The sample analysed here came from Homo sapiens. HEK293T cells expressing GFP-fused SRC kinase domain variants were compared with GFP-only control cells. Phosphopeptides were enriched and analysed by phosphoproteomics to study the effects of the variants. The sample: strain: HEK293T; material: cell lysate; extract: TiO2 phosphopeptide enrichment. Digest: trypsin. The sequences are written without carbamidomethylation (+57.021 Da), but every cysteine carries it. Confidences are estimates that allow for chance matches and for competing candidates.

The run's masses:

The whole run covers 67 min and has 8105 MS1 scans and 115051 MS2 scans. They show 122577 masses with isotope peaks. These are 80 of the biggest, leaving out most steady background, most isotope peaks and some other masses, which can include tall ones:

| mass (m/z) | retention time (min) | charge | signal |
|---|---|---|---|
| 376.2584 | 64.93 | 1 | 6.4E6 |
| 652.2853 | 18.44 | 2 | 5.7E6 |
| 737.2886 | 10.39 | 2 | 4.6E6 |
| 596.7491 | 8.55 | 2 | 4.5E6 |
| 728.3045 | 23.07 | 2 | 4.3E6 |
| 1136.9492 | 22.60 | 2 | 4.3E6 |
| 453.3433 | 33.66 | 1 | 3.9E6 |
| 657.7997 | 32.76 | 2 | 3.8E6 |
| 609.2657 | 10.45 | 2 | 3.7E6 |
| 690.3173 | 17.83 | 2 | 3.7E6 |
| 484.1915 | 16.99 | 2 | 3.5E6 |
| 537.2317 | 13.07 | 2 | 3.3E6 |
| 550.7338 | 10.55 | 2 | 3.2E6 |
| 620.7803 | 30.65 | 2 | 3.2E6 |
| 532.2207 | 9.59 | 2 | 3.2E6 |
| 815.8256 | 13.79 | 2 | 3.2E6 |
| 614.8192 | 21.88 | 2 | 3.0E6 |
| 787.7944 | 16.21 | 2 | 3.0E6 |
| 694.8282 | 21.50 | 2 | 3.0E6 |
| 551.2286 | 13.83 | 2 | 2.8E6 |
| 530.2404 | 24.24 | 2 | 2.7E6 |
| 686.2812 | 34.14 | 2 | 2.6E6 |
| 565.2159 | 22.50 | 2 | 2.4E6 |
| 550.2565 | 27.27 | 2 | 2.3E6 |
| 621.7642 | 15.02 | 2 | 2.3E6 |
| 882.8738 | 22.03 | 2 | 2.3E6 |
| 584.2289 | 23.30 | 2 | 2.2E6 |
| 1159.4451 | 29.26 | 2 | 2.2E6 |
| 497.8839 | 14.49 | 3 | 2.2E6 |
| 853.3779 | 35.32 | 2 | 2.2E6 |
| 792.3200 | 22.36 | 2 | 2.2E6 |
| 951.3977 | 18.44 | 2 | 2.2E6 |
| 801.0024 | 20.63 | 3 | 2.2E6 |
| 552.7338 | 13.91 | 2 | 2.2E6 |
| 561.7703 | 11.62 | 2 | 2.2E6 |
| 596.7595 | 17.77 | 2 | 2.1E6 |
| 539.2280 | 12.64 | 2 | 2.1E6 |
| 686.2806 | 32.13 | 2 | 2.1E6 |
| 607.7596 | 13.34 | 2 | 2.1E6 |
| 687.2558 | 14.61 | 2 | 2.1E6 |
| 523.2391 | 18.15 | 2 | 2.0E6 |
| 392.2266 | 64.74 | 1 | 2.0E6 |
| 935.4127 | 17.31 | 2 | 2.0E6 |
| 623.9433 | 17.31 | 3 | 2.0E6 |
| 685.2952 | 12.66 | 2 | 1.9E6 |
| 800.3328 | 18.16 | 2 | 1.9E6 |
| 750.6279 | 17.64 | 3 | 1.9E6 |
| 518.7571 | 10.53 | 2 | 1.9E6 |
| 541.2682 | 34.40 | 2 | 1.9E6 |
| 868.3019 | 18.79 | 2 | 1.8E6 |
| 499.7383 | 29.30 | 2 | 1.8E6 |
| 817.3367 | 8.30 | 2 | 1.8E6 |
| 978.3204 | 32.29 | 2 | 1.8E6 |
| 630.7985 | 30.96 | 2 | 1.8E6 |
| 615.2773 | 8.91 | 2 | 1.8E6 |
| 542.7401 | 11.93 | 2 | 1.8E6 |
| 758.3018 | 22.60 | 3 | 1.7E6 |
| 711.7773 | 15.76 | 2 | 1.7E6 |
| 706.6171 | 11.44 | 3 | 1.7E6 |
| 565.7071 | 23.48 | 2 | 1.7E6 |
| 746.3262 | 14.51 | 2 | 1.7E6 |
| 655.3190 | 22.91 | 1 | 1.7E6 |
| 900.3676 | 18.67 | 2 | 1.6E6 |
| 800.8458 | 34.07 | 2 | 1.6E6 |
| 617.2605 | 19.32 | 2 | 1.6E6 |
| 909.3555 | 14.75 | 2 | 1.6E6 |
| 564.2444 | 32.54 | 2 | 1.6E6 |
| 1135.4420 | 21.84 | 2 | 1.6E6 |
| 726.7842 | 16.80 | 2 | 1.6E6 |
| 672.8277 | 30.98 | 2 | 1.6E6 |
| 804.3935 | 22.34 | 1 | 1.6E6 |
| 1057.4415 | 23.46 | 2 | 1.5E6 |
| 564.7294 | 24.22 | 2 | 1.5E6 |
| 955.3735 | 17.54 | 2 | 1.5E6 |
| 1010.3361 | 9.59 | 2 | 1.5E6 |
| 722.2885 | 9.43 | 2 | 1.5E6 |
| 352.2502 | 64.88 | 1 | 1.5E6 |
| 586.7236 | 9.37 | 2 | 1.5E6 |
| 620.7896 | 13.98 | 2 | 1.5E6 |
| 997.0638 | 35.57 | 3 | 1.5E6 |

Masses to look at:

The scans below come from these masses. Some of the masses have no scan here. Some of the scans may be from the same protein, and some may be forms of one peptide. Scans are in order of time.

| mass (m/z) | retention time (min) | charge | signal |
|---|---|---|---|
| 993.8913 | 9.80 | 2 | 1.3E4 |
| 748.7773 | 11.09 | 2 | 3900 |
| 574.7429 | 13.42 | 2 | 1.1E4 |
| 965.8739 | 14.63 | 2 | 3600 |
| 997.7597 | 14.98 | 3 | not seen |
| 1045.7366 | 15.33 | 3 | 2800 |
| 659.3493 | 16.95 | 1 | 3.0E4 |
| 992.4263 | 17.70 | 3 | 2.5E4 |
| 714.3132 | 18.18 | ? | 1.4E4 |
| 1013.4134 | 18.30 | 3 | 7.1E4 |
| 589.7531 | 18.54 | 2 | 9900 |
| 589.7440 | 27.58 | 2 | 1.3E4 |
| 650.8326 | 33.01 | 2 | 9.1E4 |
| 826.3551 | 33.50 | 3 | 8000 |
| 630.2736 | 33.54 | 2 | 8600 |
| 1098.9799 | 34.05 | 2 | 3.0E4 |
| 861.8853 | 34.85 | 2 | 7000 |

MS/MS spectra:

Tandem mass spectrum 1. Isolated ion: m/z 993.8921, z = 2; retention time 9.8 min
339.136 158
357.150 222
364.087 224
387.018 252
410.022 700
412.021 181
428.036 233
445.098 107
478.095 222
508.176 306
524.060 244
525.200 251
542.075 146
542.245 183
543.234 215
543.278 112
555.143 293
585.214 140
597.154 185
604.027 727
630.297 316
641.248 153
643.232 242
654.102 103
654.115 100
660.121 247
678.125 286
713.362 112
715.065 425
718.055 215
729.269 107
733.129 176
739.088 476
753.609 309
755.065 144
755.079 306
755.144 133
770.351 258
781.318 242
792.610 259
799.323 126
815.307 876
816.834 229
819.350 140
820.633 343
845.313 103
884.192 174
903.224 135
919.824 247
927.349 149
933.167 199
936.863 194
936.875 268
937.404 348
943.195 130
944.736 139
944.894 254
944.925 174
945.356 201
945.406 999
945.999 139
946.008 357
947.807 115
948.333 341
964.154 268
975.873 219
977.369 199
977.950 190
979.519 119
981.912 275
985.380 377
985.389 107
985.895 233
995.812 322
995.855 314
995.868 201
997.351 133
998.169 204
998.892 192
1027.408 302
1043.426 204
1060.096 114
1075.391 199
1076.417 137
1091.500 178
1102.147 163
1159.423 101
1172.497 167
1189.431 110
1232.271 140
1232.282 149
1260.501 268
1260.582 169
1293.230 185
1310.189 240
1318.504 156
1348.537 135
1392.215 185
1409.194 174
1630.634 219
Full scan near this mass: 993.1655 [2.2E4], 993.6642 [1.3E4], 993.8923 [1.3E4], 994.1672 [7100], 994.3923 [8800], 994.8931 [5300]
Rank 1: NNQGQQQNMESSGS(+79.97)QGGR (prob. 0.65) / NNQGQQQNMESS(+79.97)GSQGGR (prob. 0.10)
Localization is not certain.
From: TATA-binding protein-associated factor 2N (TAF15, Q92804), if the peptide is right
Peak identities under the best match: 815.307 [y_8], 985.380 [prec-NH3^2], 630.297 [y_7-H3PO4], 944.894 [prec-H3PO4^2], 525.200 [b_5-NH3], 781.318 [b_7-NH3], 357.150 [b_3], 1630.634 [y_15], 1043.426 [b_9], 1075.391 [y_10], 936.863 [y_17^2], 1172.497 [b_10], 339.136 [b_3-H2O], 641.248 [y_6], 1189.431 [y_11]

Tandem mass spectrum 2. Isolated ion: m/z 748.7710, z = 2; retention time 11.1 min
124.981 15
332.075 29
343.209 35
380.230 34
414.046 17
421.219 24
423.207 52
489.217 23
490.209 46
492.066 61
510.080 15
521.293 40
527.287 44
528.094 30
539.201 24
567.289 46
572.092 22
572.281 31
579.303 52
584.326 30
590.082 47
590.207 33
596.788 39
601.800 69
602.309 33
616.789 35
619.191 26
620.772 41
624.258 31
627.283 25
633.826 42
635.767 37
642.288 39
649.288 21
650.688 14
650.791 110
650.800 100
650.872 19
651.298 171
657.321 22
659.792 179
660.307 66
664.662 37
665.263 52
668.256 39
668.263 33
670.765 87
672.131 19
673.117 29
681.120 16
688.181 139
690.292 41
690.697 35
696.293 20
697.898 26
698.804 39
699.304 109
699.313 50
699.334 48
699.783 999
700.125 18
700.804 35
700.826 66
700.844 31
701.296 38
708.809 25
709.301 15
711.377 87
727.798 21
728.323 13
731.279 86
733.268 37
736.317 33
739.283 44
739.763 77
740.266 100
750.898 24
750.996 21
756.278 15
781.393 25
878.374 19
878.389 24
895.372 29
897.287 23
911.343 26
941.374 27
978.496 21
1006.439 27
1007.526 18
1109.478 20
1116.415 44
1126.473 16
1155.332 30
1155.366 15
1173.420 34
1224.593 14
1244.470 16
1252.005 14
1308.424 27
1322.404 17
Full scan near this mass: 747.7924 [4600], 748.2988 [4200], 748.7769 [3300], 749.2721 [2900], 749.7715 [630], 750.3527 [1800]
Rank 1: S(+79.97)RS(+79.97)QS(+79.97)PSPSPAR (prob. 0.80)
From: CLK4-associating serine/arginine rich protein (CLASRP, Q8N2M8), if the peptide is right
Peak identities: 699.783 [prec-H3PO4^2], 688.181 [b_5-H3PO4], 740.266 [prec-NH3^2], 711.377 [y_7], 739.763 [prec-H2O^2], 665.263 [y_11^2], 527.287 [y_5], 343.209 [y_3], 1173.420 [y_10], 1006.439 [y_9], 878.374 [y_8], 1322.404 [b_11]

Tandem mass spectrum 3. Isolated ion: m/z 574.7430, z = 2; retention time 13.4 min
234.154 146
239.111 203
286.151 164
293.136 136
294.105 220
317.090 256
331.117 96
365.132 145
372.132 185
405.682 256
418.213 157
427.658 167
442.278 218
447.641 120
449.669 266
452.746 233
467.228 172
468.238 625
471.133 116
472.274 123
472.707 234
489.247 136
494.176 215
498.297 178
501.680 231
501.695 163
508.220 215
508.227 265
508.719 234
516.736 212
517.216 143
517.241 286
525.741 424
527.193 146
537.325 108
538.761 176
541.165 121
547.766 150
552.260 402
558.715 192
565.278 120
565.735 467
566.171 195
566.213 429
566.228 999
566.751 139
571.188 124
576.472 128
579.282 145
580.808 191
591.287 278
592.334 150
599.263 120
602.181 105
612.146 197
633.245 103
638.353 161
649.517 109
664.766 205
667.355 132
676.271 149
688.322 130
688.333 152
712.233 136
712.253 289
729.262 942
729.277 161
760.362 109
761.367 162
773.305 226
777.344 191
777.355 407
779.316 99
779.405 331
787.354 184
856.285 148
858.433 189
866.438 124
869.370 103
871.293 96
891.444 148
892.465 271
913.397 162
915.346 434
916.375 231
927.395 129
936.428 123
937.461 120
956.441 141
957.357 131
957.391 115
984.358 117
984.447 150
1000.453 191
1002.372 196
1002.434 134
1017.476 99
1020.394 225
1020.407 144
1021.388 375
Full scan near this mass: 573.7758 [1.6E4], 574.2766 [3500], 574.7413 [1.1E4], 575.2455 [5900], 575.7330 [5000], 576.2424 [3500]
Rank 1: KY(+79.97)GEGNWSK (prob. 0.99)
From: Telomeric repeat-binding factor 1 (TERF1, P54274)
Peak identities: 566.228 [prec-NH3^2], 729.262 [b_6], 565.735 [prec-H2O^2], 915.346 [b_7], 777.355 [y_7], 517.241 [y_4-NH3], 591.287 [y_5], 1020.394 [y_8], 1002.372 [b_8], 372.132 [b_2], 501.695 [b_8^2], 365.132 [b_6^2], 712.233 [b_6-NH3], 541.165 [b_4-NH3], 984.358 [b_8-H2O]

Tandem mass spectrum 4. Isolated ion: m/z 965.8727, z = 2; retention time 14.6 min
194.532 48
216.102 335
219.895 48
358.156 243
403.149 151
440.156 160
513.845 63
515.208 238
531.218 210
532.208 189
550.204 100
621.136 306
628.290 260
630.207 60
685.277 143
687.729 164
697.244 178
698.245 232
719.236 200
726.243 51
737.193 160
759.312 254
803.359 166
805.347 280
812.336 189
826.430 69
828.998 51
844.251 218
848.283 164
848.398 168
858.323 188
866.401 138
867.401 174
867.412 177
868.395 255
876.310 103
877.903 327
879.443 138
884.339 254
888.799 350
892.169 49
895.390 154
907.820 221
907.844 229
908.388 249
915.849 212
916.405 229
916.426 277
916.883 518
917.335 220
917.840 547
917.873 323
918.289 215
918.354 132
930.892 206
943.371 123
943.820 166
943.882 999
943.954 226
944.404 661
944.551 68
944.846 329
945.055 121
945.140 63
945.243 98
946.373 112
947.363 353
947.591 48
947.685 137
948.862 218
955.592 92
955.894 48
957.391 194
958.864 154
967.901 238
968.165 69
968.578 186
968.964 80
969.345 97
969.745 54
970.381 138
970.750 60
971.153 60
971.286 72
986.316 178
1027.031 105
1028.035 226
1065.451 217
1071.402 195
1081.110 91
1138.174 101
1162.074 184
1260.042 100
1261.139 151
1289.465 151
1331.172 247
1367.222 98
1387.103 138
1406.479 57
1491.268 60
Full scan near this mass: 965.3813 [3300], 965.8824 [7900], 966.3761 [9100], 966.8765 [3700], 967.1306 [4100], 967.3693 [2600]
Rank 1: HS(+79.97)SPTEERDEPAY(+79.97)PR (prob. 0.45) / HSS(+79.97)PTEERDEPAY(+79.97)PR (prob. 0.30) / HSSPT(+79.97)EERDEPAY(+79.97)PR (prob. 0.10)
Localization is not certain.
From: Mitogen-activated protein kinase kinase kinase 4 (MAP3K4, Q9Y6R4)
Peak identities under the best match: 916.883 [prec-H3PO4^2], 515.208 [y_3], 1065.451 [y_8-H2O], 719.236 [b_6], 812.336 [y_6], 848.283 [b_7]

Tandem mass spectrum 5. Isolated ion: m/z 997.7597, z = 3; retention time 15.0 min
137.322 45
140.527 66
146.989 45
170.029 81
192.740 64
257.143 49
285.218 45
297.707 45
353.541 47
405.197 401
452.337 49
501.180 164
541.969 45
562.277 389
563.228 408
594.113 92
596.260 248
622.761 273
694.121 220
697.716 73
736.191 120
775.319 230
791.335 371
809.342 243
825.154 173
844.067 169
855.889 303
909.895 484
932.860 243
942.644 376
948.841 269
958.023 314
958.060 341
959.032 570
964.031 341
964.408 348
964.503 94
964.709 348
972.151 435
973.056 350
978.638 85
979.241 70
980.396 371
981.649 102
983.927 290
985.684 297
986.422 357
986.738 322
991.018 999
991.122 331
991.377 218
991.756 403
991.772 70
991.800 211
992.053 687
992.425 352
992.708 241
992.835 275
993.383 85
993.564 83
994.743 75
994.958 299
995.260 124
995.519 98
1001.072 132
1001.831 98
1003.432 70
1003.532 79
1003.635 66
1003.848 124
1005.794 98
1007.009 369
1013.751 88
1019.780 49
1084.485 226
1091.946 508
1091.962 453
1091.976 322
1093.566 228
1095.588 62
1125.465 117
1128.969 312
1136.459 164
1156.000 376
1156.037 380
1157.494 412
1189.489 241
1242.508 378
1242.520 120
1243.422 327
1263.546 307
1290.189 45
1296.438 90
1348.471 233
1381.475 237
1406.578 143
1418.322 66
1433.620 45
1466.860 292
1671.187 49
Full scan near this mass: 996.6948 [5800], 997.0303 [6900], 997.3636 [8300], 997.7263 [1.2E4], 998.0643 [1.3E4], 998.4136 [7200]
Rank 1: QSSYSQQPYNNQGQQQNM(+15.99)ESSGSQGGR (prob. 0.60)
From: TATA-binding protein-associated factor 2N (TAF15, Q92804), if the peptide is right
Peak identities: 1091.962 [y_20^2], 563.228 [y_11^2], 991.756 [prec-H2O^3], 1156.000 [y_21^2], 791.335 [b_7-H2O], 1263.546 [y_23^2], 809.342 [b_7], 775.319 [y_15-NH3^2], 1125.465 [y_11]

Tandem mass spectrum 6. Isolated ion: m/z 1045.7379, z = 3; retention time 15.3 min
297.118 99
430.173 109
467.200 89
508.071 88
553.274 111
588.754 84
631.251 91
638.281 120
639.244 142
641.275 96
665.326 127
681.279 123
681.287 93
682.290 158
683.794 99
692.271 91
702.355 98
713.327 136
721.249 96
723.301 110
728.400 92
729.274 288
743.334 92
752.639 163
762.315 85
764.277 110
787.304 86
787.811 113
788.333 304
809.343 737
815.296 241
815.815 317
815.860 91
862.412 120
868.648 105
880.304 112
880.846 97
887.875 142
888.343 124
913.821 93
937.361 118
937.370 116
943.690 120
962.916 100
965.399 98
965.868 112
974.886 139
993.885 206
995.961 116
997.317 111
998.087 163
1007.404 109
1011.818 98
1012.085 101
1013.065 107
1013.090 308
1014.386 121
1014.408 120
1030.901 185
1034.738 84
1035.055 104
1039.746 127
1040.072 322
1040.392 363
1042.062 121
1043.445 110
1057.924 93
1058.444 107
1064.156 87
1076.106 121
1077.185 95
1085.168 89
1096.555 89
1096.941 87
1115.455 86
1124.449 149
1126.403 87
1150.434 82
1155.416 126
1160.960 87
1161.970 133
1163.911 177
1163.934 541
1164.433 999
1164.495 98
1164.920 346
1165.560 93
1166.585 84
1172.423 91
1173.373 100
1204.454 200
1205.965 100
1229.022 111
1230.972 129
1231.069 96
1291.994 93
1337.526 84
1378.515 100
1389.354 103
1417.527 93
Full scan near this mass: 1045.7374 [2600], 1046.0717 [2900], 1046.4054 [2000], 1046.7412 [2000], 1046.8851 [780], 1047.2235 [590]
Rank 1: QSSYSQQPY(+79.97)NNQGQQQNMES(+79.97)SGSQGGR (prob. 0.30) / QSSYSQQPY(+79.97)NNQGQQQNMESSGS(+79.97)QGGR (prob. 0.30) / QSSYSQQPY(+79.97)NNQGQQQNMESS(+79.97)GSQGGR (prob. 0.25)
Localization is not certain.
From: TATA-binding protein-associated factor 2N (TAF15, Q92804)
Peak identities under the best match: 1164.433 [y_20^2 iso1], 809.343 [b_7], 1163.934 [y_20^2], 1040.072 [prec-NH3^3], 815.815 [y_15^2], 815.296 [y_8], 993.885 [y_18^2], 887.875 [y_17-H3PO4^2], 1039.746 [prec-H2O^3], 1155.416 [y_20-NH3^2], 787.811 [y_14^2 iso1], 1013.065 [prec-H3PO4^3], 1291.994 [y_22^2], 681.287 [b_6], 1172.423 [y_11-NH3], 787.304 [y_14^2]

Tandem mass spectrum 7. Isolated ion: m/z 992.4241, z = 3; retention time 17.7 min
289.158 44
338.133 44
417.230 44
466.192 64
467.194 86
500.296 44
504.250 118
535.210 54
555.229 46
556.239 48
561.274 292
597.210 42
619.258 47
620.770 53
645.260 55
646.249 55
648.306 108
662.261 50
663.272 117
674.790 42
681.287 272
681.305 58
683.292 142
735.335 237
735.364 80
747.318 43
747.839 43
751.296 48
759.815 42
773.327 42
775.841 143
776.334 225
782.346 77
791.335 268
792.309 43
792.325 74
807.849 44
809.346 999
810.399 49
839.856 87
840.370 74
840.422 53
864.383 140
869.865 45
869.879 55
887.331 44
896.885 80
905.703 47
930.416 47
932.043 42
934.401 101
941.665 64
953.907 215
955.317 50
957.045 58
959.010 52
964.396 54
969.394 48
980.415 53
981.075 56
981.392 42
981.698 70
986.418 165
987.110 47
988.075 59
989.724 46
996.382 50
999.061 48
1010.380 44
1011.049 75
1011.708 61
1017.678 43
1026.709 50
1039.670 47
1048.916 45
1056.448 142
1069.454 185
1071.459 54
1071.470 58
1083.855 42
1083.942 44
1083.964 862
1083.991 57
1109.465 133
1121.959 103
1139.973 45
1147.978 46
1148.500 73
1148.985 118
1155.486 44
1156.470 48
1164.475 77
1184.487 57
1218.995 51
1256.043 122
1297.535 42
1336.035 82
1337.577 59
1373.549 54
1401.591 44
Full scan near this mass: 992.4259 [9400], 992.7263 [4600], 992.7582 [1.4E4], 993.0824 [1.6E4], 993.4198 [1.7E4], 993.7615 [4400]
Rank 1: QSSYSQQPYNNQGQQQNMESSGSQGGR (prob. 0.98)
From: TATA-binding protein-associated factor 2N (TAF15, Q92804)
Peak identities: 809.346 [b_7], 1083.964 [y_20^2], 561.274 [y_6], 681.287 [b_6], 791.335 [b_7-H2O], 735.335 [y_8], 953.907 [y_18^2], 1069.454 [b_9], 986.418 [prec-H2O^3], 775.841 [y_15^2], 683.292 [y_13^2], 864.383 [y_9], 1109.465 [y_11], 504.250 [y_5], 663.272 [b_6-H2O], 648.306 [y_7], 839.856 [y_16^2], 896.885 [y_17^2], 466.192 [b_4], 535.210 [b_5-H2O], 619.258 [y_12^2], 1147.978 [y_21^2], 555.229 [y_11^2], 289.158 [y_3], 338.133 [int. SSY], 747.318 [y_14^2], 792.309 [b_7-NH3], 674.790 [y_13-NH3^2], 1297.535 [b_11]

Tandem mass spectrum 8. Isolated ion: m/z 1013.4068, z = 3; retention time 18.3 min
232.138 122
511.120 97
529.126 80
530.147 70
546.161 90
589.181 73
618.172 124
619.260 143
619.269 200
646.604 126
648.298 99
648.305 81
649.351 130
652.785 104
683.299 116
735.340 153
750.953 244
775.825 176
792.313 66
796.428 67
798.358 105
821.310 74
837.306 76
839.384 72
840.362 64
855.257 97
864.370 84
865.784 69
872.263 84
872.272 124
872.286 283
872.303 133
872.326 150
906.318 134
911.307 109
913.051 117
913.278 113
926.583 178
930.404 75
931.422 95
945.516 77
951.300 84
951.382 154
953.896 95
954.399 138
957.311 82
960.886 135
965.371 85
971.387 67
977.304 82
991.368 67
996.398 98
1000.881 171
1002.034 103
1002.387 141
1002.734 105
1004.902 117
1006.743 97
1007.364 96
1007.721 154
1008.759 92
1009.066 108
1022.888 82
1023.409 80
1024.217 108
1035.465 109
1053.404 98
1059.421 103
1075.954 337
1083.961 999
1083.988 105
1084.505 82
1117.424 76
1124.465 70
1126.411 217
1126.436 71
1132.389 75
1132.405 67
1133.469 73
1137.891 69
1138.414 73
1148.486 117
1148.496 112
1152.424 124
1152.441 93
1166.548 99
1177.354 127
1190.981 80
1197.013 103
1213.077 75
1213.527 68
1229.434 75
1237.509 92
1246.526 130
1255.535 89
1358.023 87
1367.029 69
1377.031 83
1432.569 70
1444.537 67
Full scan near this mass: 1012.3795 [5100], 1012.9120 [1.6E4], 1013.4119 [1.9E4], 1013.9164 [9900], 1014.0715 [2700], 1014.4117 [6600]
Against scan 7, the neutral mass is about 62.95 Da heavier. The peaks in common include that scan's y_7, y_8, y_9, y_12^2, y_13^2, y_15^2, y_18^2 and y_20^2. Shifted by that mass: that scan's b_7 to 872.286, b_9 to 1132.405.
Rank 1: (-17.03)-QSSY(+79.97)SQQPYNNQGQQQNMESSGSQGGR (prob. 0.90)
From: TATA-binding protein-associated factor 2N (TAF15, Q92804)
Peak identities: 1083.961 [y_20^2], 872.286 [b_7], 619.269 [y_12^2], 775.825 [y_15^2], 1007.721 [prec-NH3^3], 735.340 [y_8], 954.399 [y_18^2 iso1], 1246.526 [y_23-H2O^2], 232.138 [y_2], 683.299 [y_13^2], 855.257 [b_7-NH3], 511.120 [b_4-H2O], 953.896 [y_18^2], 1237.509 [y_12], 546.161 [int. SY(+79.97)SQ], 1255.535 [y_23^2], 864.370 [y_9], 1377.031 [y_24^2], 648.305 [y_7], 529.126 [b_4], 1229.434 [b_10-NH3], 1132.405 [b_9]

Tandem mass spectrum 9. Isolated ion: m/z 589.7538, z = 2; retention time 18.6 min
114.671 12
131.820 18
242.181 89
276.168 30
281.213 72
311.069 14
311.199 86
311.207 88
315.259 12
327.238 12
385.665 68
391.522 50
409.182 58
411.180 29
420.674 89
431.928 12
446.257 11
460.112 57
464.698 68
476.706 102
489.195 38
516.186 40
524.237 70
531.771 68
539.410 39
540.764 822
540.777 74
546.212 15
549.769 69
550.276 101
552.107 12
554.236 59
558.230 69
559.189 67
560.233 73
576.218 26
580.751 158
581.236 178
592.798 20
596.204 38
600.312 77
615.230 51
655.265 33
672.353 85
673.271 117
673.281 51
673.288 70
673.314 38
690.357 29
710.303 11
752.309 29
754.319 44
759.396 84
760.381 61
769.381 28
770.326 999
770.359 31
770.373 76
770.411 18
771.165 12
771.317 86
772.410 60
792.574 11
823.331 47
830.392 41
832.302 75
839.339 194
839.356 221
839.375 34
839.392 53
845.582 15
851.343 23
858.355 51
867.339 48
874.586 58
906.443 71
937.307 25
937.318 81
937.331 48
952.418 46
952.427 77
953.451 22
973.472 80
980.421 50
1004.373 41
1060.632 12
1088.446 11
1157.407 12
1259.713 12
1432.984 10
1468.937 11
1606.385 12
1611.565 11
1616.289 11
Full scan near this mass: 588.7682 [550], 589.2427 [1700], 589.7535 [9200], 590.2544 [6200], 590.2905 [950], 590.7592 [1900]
Rank 1: KIS(+79.97)PPSY(+79.97)AR (prob. 0.99)
From: CLK4-associating serine/arginine rich protein (CLASRP, Q8N2M8)
Peak identities: 770.326 [y_6], 540.764 [prec-H3PO4^2], 839.339 [y_7-H3PO4], 581.236 [prec-NH3^2], 580.751 [prec-H2O^2], 673.271 [y_5], 311.207 [b_3-H3PO4], 937.318 [y_7], 952.427 [y_8-H3PO4], 673.288 [b_6-NH3], 385.665 [y_6^2], 559.189 [y_4-NH3], 409.182 [b_3], 1004.373 [b_8], 489.195 [y_3], 655.265 [y_5-H2O], 752.309 [y_6-H2O], 576.218 [y_4]

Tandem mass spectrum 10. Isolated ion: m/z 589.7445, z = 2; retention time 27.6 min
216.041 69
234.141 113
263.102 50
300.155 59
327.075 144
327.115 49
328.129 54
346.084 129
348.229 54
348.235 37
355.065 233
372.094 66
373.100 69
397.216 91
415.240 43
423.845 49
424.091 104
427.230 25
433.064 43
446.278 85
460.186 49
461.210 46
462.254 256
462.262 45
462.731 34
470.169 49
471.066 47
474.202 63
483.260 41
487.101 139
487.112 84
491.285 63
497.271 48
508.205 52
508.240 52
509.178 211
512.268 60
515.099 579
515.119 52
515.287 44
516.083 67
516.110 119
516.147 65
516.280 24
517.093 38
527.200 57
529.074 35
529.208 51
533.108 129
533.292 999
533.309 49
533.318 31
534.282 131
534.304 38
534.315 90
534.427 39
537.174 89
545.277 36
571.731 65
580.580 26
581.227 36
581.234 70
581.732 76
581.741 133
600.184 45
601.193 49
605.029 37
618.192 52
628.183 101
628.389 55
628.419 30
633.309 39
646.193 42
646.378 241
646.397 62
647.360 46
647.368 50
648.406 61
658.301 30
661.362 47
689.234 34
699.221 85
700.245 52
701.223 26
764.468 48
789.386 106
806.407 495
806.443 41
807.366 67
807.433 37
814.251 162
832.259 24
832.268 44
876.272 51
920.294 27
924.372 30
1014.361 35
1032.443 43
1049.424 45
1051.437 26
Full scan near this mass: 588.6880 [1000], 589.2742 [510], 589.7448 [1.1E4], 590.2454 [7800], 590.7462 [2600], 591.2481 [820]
Rank 1: EY(+79.97)CIADLSK (prob. 0.99)
From: Protein FRA10AC1 (FRA10AC1, Q70Z53)
Peak identities: 533.292 [y_5], 515.099 [b_3-H2O], 806.407 [y_7], 462.254 [y_4], 646.378 [y_6], 355.065 [b_2-H2O], 814.251 [b_6-H2O], 533.108 [b_3], 234.141 [y_2], 789.386 [y_7-NH3], 628.183 [b_4-H2O], 699.221 [b_5-H2O], 216.041 [Imm-Y(ph)], 300.155 [int. IAD], 460.186 [int. CIAD], 1049.424 [y_8], 515.287 [y_5-H2O], 646.193 [b_4], 581.227 [prec-NH3^2], 1014.361 [b_8-H2O], 832.259 [b_6]

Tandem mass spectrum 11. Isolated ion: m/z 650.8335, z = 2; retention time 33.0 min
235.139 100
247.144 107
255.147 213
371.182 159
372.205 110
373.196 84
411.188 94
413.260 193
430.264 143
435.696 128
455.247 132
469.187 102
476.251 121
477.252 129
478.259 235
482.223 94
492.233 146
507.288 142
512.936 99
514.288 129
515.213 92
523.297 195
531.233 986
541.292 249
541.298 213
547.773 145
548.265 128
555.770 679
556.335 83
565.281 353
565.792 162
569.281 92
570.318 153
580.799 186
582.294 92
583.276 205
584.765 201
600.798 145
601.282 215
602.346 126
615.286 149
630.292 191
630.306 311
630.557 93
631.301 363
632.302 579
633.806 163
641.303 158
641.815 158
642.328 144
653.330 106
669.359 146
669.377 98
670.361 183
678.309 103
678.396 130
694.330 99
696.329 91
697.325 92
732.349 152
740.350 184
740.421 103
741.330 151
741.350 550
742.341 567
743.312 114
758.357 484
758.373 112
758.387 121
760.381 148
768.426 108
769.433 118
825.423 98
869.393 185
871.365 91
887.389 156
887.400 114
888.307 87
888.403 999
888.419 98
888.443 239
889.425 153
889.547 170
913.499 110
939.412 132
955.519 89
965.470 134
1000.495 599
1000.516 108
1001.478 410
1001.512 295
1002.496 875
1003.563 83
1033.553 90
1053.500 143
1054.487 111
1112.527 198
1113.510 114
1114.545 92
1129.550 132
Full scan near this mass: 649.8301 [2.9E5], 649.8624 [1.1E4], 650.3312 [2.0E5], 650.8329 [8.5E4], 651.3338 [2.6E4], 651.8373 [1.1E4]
Rank 1: unidentified

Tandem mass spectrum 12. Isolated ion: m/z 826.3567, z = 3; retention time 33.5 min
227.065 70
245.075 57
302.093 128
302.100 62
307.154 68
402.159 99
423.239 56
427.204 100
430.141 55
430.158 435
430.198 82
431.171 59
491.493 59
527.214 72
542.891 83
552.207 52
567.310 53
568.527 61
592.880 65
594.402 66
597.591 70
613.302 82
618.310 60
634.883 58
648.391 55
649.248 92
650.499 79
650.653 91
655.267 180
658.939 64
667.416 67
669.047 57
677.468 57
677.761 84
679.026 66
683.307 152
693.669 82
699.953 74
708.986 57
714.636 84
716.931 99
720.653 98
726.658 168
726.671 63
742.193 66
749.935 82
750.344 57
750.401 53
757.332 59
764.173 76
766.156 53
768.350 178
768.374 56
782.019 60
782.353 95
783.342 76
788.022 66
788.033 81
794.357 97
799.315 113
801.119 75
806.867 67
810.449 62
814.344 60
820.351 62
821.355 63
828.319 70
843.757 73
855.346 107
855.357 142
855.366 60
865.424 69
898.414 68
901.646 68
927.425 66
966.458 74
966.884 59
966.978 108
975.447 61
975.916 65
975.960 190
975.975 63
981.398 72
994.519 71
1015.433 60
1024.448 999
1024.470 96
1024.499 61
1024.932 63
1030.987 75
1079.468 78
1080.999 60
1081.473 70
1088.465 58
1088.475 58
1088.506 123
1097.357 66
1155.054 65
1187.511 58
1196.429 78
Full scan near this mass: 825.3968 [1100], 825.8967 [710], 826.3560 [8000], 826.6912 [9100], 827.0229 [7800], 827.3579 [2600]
Rank 1: DGEQPQILLEDSS(+79.97)AGEDSVHDR (prob. 0.50) / DGEQPQILLEDS(+79.97)SAGEDSVHDR (prob. 0.35) / DGEQPQILLEDSSAGEDS(+79.97)VHDR (prob. 0.05)
Localization is not certain.
From: Ubiquitin carboxyl-terminal hydrolase 47 (USP47, Q96K76)
Peak identities under the best match: 1024.448 [y_18^2], 430.158 [b_4], 655.267 [b_6], 768.350 [b_7], 855.357 [y_15^2], 427.204 [y_3], 402.159 [a_4], 677.761 [y_12^2], 613.302 [y_5], 1079.468 [y_19-H2O^2], 527.214 [b_5], 994.519 [b_9], 307.154 [y_5^2], 975.916 [y_17^2], 302.100 [b_3], 820.351 [prec-H2O^3], 975.447 [y_18-H3PO4^2], 1015.433 [y_18-H2O^2], 1088.475 [y_19^2], 750.344 [b_7-H2O]

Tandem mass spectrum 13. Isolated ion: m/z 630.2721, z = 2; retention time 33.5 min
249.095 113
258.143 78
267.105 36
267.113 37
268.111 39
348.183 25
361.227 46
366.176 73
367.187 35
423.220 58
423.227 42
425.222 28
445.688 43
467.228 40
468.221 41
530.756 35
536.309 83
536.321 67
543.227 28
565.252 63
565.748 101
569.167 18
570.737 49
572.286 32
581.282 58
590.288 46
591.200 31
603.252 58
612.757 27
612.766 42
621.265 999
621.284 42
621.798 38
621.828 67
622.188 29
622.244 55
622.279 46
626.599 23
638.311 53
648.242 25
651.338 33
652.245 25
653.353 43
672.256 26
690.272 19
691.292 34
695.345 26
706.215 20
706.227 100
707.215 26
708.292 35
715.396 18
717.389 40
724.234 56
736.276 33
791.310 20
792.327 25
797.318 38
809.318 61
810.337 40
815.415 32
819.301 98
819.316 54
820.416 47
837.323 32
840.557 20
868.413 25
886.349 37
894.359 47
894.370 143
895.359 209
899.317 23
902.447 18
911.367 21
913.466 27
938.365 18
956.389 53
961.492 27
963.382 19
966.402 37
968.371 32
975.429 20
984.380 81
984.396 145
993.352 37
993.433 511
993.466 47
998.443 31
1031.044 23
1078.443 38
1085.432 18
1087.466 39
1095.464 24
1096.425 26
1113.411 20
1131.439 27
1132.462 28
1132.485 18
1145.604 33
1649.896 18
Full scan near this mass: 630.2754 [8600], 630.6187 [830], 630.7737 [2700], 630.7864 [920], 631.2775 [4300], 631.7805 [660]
Rank 1: EHVY(+79.97)DLFEK (prob. 0.99)
From: Spliceosome associated factor 3, U4/U6 recycling protein (SART3, Q15020)
Peak identities: 621.265 [prec-H2O^2], 993.433 [y_7], 249.095 [b_2-H2O], 565.748 [y_8^2], 706.227 [b_5-H2O], 819.301 [b_6-H2O], 536.309 [y_4], 984.380 [b_7], 258.143 [y_2-H2O], 366.176 [b_3], 809.318 [a_6], 581.282 [prec-H3PO4^2], 724.234 [b_5], 956.389 [a_7], 894.359 [y_6], 423.227 [y_3], 267.113 [b_2], 651.338 [y_5], 837.323 [b_6], 591.200 [b_4-H2O], 975.429 [y_7-H2O], 1113.411 [b_8], 1085.432 [a_8]

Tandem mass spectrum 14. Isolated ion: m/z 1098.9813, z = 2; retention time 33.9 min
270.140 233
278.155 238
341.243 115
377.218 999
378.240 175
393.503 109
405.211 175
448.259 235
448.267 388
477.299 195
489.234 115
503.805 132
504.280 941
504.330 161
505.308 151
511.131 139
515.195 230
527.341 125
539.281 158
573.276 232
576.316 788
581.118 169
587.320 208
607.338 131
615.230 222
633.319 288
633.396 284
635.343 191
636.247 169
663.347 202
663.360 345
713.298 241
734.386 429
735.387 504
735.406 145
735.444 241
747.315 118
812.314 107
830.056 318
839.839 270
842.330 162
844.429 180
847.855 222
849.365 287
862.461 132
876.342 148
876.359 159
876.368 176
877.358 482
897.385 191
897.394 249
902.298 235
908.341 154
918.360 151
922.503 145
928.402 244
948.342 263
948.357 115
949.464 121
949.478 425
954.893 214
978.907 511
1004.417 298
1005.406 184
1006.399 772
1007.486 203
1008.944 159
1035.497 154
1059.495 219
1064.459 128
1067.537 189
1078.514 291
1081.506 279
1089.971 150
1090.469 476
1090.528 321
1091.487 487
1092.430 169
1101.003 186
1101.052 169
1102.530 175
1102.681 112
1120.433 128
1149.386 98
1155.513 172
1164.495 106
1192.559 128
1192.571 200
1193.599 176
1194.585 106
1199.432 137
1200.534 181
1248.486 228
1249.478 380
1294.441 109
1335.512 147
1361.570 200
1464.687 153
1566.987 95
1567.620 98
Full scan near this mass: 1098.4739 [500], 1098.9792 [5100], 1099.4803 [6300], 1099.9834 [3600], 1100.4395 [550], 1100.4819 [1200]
Rank 1: GLAYVEY(+79.97)ENESQASQAVMK (prob. 0.99)
From: Spliceosome associated factor 3, U4/U6 recycling protein (SART3, Q15020)
Peak identities: 377.218 [y_3], 504.280 [b_5], 576.316 [y_5], 1090.469 [prec-NH3^2], 734.386 [y_7], 949.478 [y_9], 1078.514 [y_10], 633.319 [b_6], 278.155 [y_2], 448.259 [y_4], 1248.486 [b_10], 663.347 [y_6], 1005.406 [b_8], 844.429 [y_8-H2O], 405.211 [b_4], 876.359 [b_7], 1089.971 [prec-H2O^2], 1335.512 [b_11], 862.461 [y_8], 1192.559 [y_11]

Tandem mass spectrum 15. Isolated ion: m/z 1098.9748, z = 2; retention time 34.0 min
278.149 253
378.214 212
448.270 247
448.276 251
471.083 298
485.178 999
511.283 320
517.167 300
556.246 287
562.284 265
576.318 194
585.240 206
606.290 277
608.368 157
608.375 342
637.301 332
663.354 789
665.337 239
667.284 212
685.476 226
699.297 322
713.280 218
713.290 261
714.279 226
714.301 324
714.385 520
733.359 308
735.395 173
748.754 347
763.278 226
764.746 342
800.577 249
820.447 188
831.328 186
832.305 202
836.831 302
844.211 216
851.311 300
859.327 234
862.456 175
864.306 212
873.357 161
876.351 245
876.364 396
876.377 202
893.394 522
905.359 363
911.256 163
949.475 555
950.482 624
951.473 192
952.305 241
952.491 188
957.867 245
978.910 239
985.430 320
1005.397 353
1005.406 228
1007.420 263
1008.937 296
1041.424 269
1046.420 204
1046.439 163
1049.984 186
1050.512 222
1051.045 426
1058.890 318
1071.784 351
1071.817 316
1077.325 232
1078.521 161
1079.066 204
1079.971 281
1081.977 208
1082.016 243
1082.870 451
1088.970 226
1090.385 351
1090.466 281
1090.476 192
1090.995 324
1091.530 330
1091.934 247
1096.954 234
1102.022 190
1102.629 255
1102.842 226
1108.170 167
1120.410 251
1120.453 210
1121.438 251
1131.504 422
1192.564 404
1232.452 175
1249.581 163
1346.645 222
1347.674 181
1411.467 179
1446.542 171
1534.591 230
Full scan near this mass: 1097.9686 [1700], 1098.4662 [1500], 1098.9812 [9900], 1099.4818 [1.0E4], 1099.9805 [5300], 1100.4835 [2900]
The same precursor as scan 14 and at about the same time. A modification may sit on another residue here, which would move the fragments between the two sites. Shared peaks include that scan's b_8, y_2, y_5, y_6, y_8, y_9, y_10 and y_11.
Rank 1: GLAY(+79.97)VEYENESQASQAVMK (prob. 0.99)
From: Spliceosome associated factor 3, U4/U6 recycling protein (SART3, Q15020)
Peak identities: 485.178 [b_4], 663.354 [y_6], 950.482 [y_9 iso1], 949.475 [y_9], 1192.564 [y_11], 1005.397 [b_8], 1090.466 [prec-NH3^2], 713.290 [b_6], 278.149 [y_2], 876.351 [b_7], 1534.591 [b_13], 1005.406 [y_17-NH3^2], 576.318 [y_5], 1049.984 [prec-H3PO4^2], 862.456 [y_8], 1446.542 [b_12-NH3], 1078.521 [y_10]

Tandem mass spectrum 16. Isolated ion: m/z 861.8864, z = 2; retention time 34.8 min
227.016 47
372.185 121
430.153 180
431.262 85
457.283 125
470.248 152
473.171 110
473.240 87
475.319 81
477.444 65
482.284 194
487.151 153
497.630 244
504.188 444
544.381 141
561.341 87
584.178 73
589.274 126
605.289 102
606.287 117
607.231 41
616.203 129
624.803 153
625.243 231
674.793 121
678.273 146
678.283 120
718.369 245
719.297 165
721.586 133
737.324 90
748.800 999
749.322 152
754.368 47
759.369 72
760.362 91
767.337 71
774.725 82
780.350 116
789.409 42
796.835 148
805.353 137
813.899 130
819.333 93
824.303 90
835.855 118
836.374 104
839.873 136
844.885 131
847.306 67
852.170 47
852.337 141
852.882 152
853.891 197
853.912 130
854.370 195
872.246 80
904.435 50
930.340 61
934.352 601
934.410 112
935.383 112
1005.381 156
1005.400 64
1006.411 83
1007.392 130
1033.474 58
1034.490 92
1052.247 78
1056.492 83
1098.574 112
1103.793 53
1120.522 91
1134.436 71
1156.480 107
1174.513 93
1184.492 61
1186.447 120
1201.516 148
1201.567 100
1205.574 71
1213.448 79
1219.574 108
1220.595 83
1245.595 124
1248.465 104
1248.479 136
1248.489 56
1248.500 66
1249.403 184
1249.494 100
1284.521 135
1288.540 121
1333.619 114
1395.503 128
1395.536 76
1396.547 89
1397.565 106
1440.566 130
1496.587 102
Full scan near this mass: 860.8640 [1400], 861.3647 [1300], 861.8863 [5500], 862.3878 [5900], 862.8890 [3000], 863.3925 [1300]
Rank 1: LITFNEADESVNY(+79.97)K (prob. 0.99)
From: BTB/POZ domain-containing protein KCTD18 (KCTD18, Q6PI47)
Peak identities: 748.800 [y_12^2], 934.352 [y_7], 504.188 [y_3], 718.369 [b_6], 430.153 [int. NEAD], 487.151 [y_3-NH3], 852.882 [prec-H2O^2], 796.835 [y_13-NH3^2], 805.353 [y_13^2], 1248.479 [y_10], 457.283 [b_4-H2O], 1333.619 [b_12], 1219.574 [b_11], 1496.587 [y_12], 1201.567 [b_11-H2O], 819.333 [y_6], 1120.522 [b_10], 1396.547 [y_11 iso1], 1395.536 [y_11], 1134.436 [y_9], 1005.400 [y_8], 1033.474 [b_9], 904.435 [b_8], 789.409 [b_7]

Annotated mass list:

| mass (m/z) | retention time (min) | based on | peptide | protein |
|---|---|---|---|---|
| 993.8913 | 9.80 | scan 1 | NNQGQQQNMESSGS(+79.97)QGGR (uncertain) | TAF15, if the peptide is right |
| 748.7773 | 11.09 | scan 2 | S(+79.97)RS(+79.97)QS(+79.97)PSPSPAR (uncertain) | CLASRP, if the peptide is right |
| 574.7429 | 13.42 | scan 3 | KY(+79.97)GEGNWSK | TERF1 |
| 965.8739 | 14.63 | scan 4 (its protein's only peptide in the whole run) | HS(+79.97)SPTEERDEPAY(+79.97)PR (site uncertain) | MAP3K4 (rests on one peptide) |
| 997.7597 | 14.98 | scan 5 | QSSYSQQPYNNQGQQQNM(+15.99)ESSGSQGGR (uncertain) | TAF15, if the peptide is right |
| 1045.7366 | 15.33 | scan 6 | QSSYSQQPY(+79.97)NNQGQQQNMES(+79.97)SGSQGGR (site uncertain) | TAF15 |
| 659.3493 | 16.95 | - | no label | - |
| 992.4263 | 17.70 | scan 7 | QSSYSQQPYNNQGQQQNMESSGSQGGR | TAF15 |
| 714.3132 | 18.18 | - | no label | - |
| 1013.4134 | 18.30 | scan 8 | (-17.03)-QSSY(+79.97)SQQPYNNQGQQQNMESSGSQGGR | TAF15 |
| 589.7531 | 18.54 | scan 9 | KIS(+79.97)PPSY(+79.97)AR | CLASRP |
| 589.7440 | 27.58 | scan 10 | EY(+79.97)CIADLSK | FRA10AC1 |
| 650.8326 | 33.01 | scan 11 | no label | - |
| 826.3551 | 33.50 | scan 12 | DGEQPQILLEDSS(+79.97)AGEDSVHDR (site uncertain) | USP47 |
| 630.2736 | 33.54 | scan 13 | EHVY(+79.97)DLFEK | SART3 |
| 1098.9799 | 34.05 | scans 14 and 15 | GLAYVEY(+79.97)ENESQASQAVMK | SART3 |
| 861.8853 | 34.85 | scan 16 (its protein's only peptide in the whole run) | LITFNEADESVNY(+79.97)K | KCTD18 (rests on one peptide) |

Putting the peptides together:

- Scans 13, 14 and 15: 2 peptides of Spliceosome associated factor 3, U4/U6 recycling protein (SART3, Q15020). These scans cover residues 167-175 and 842-860 of its 963 residues.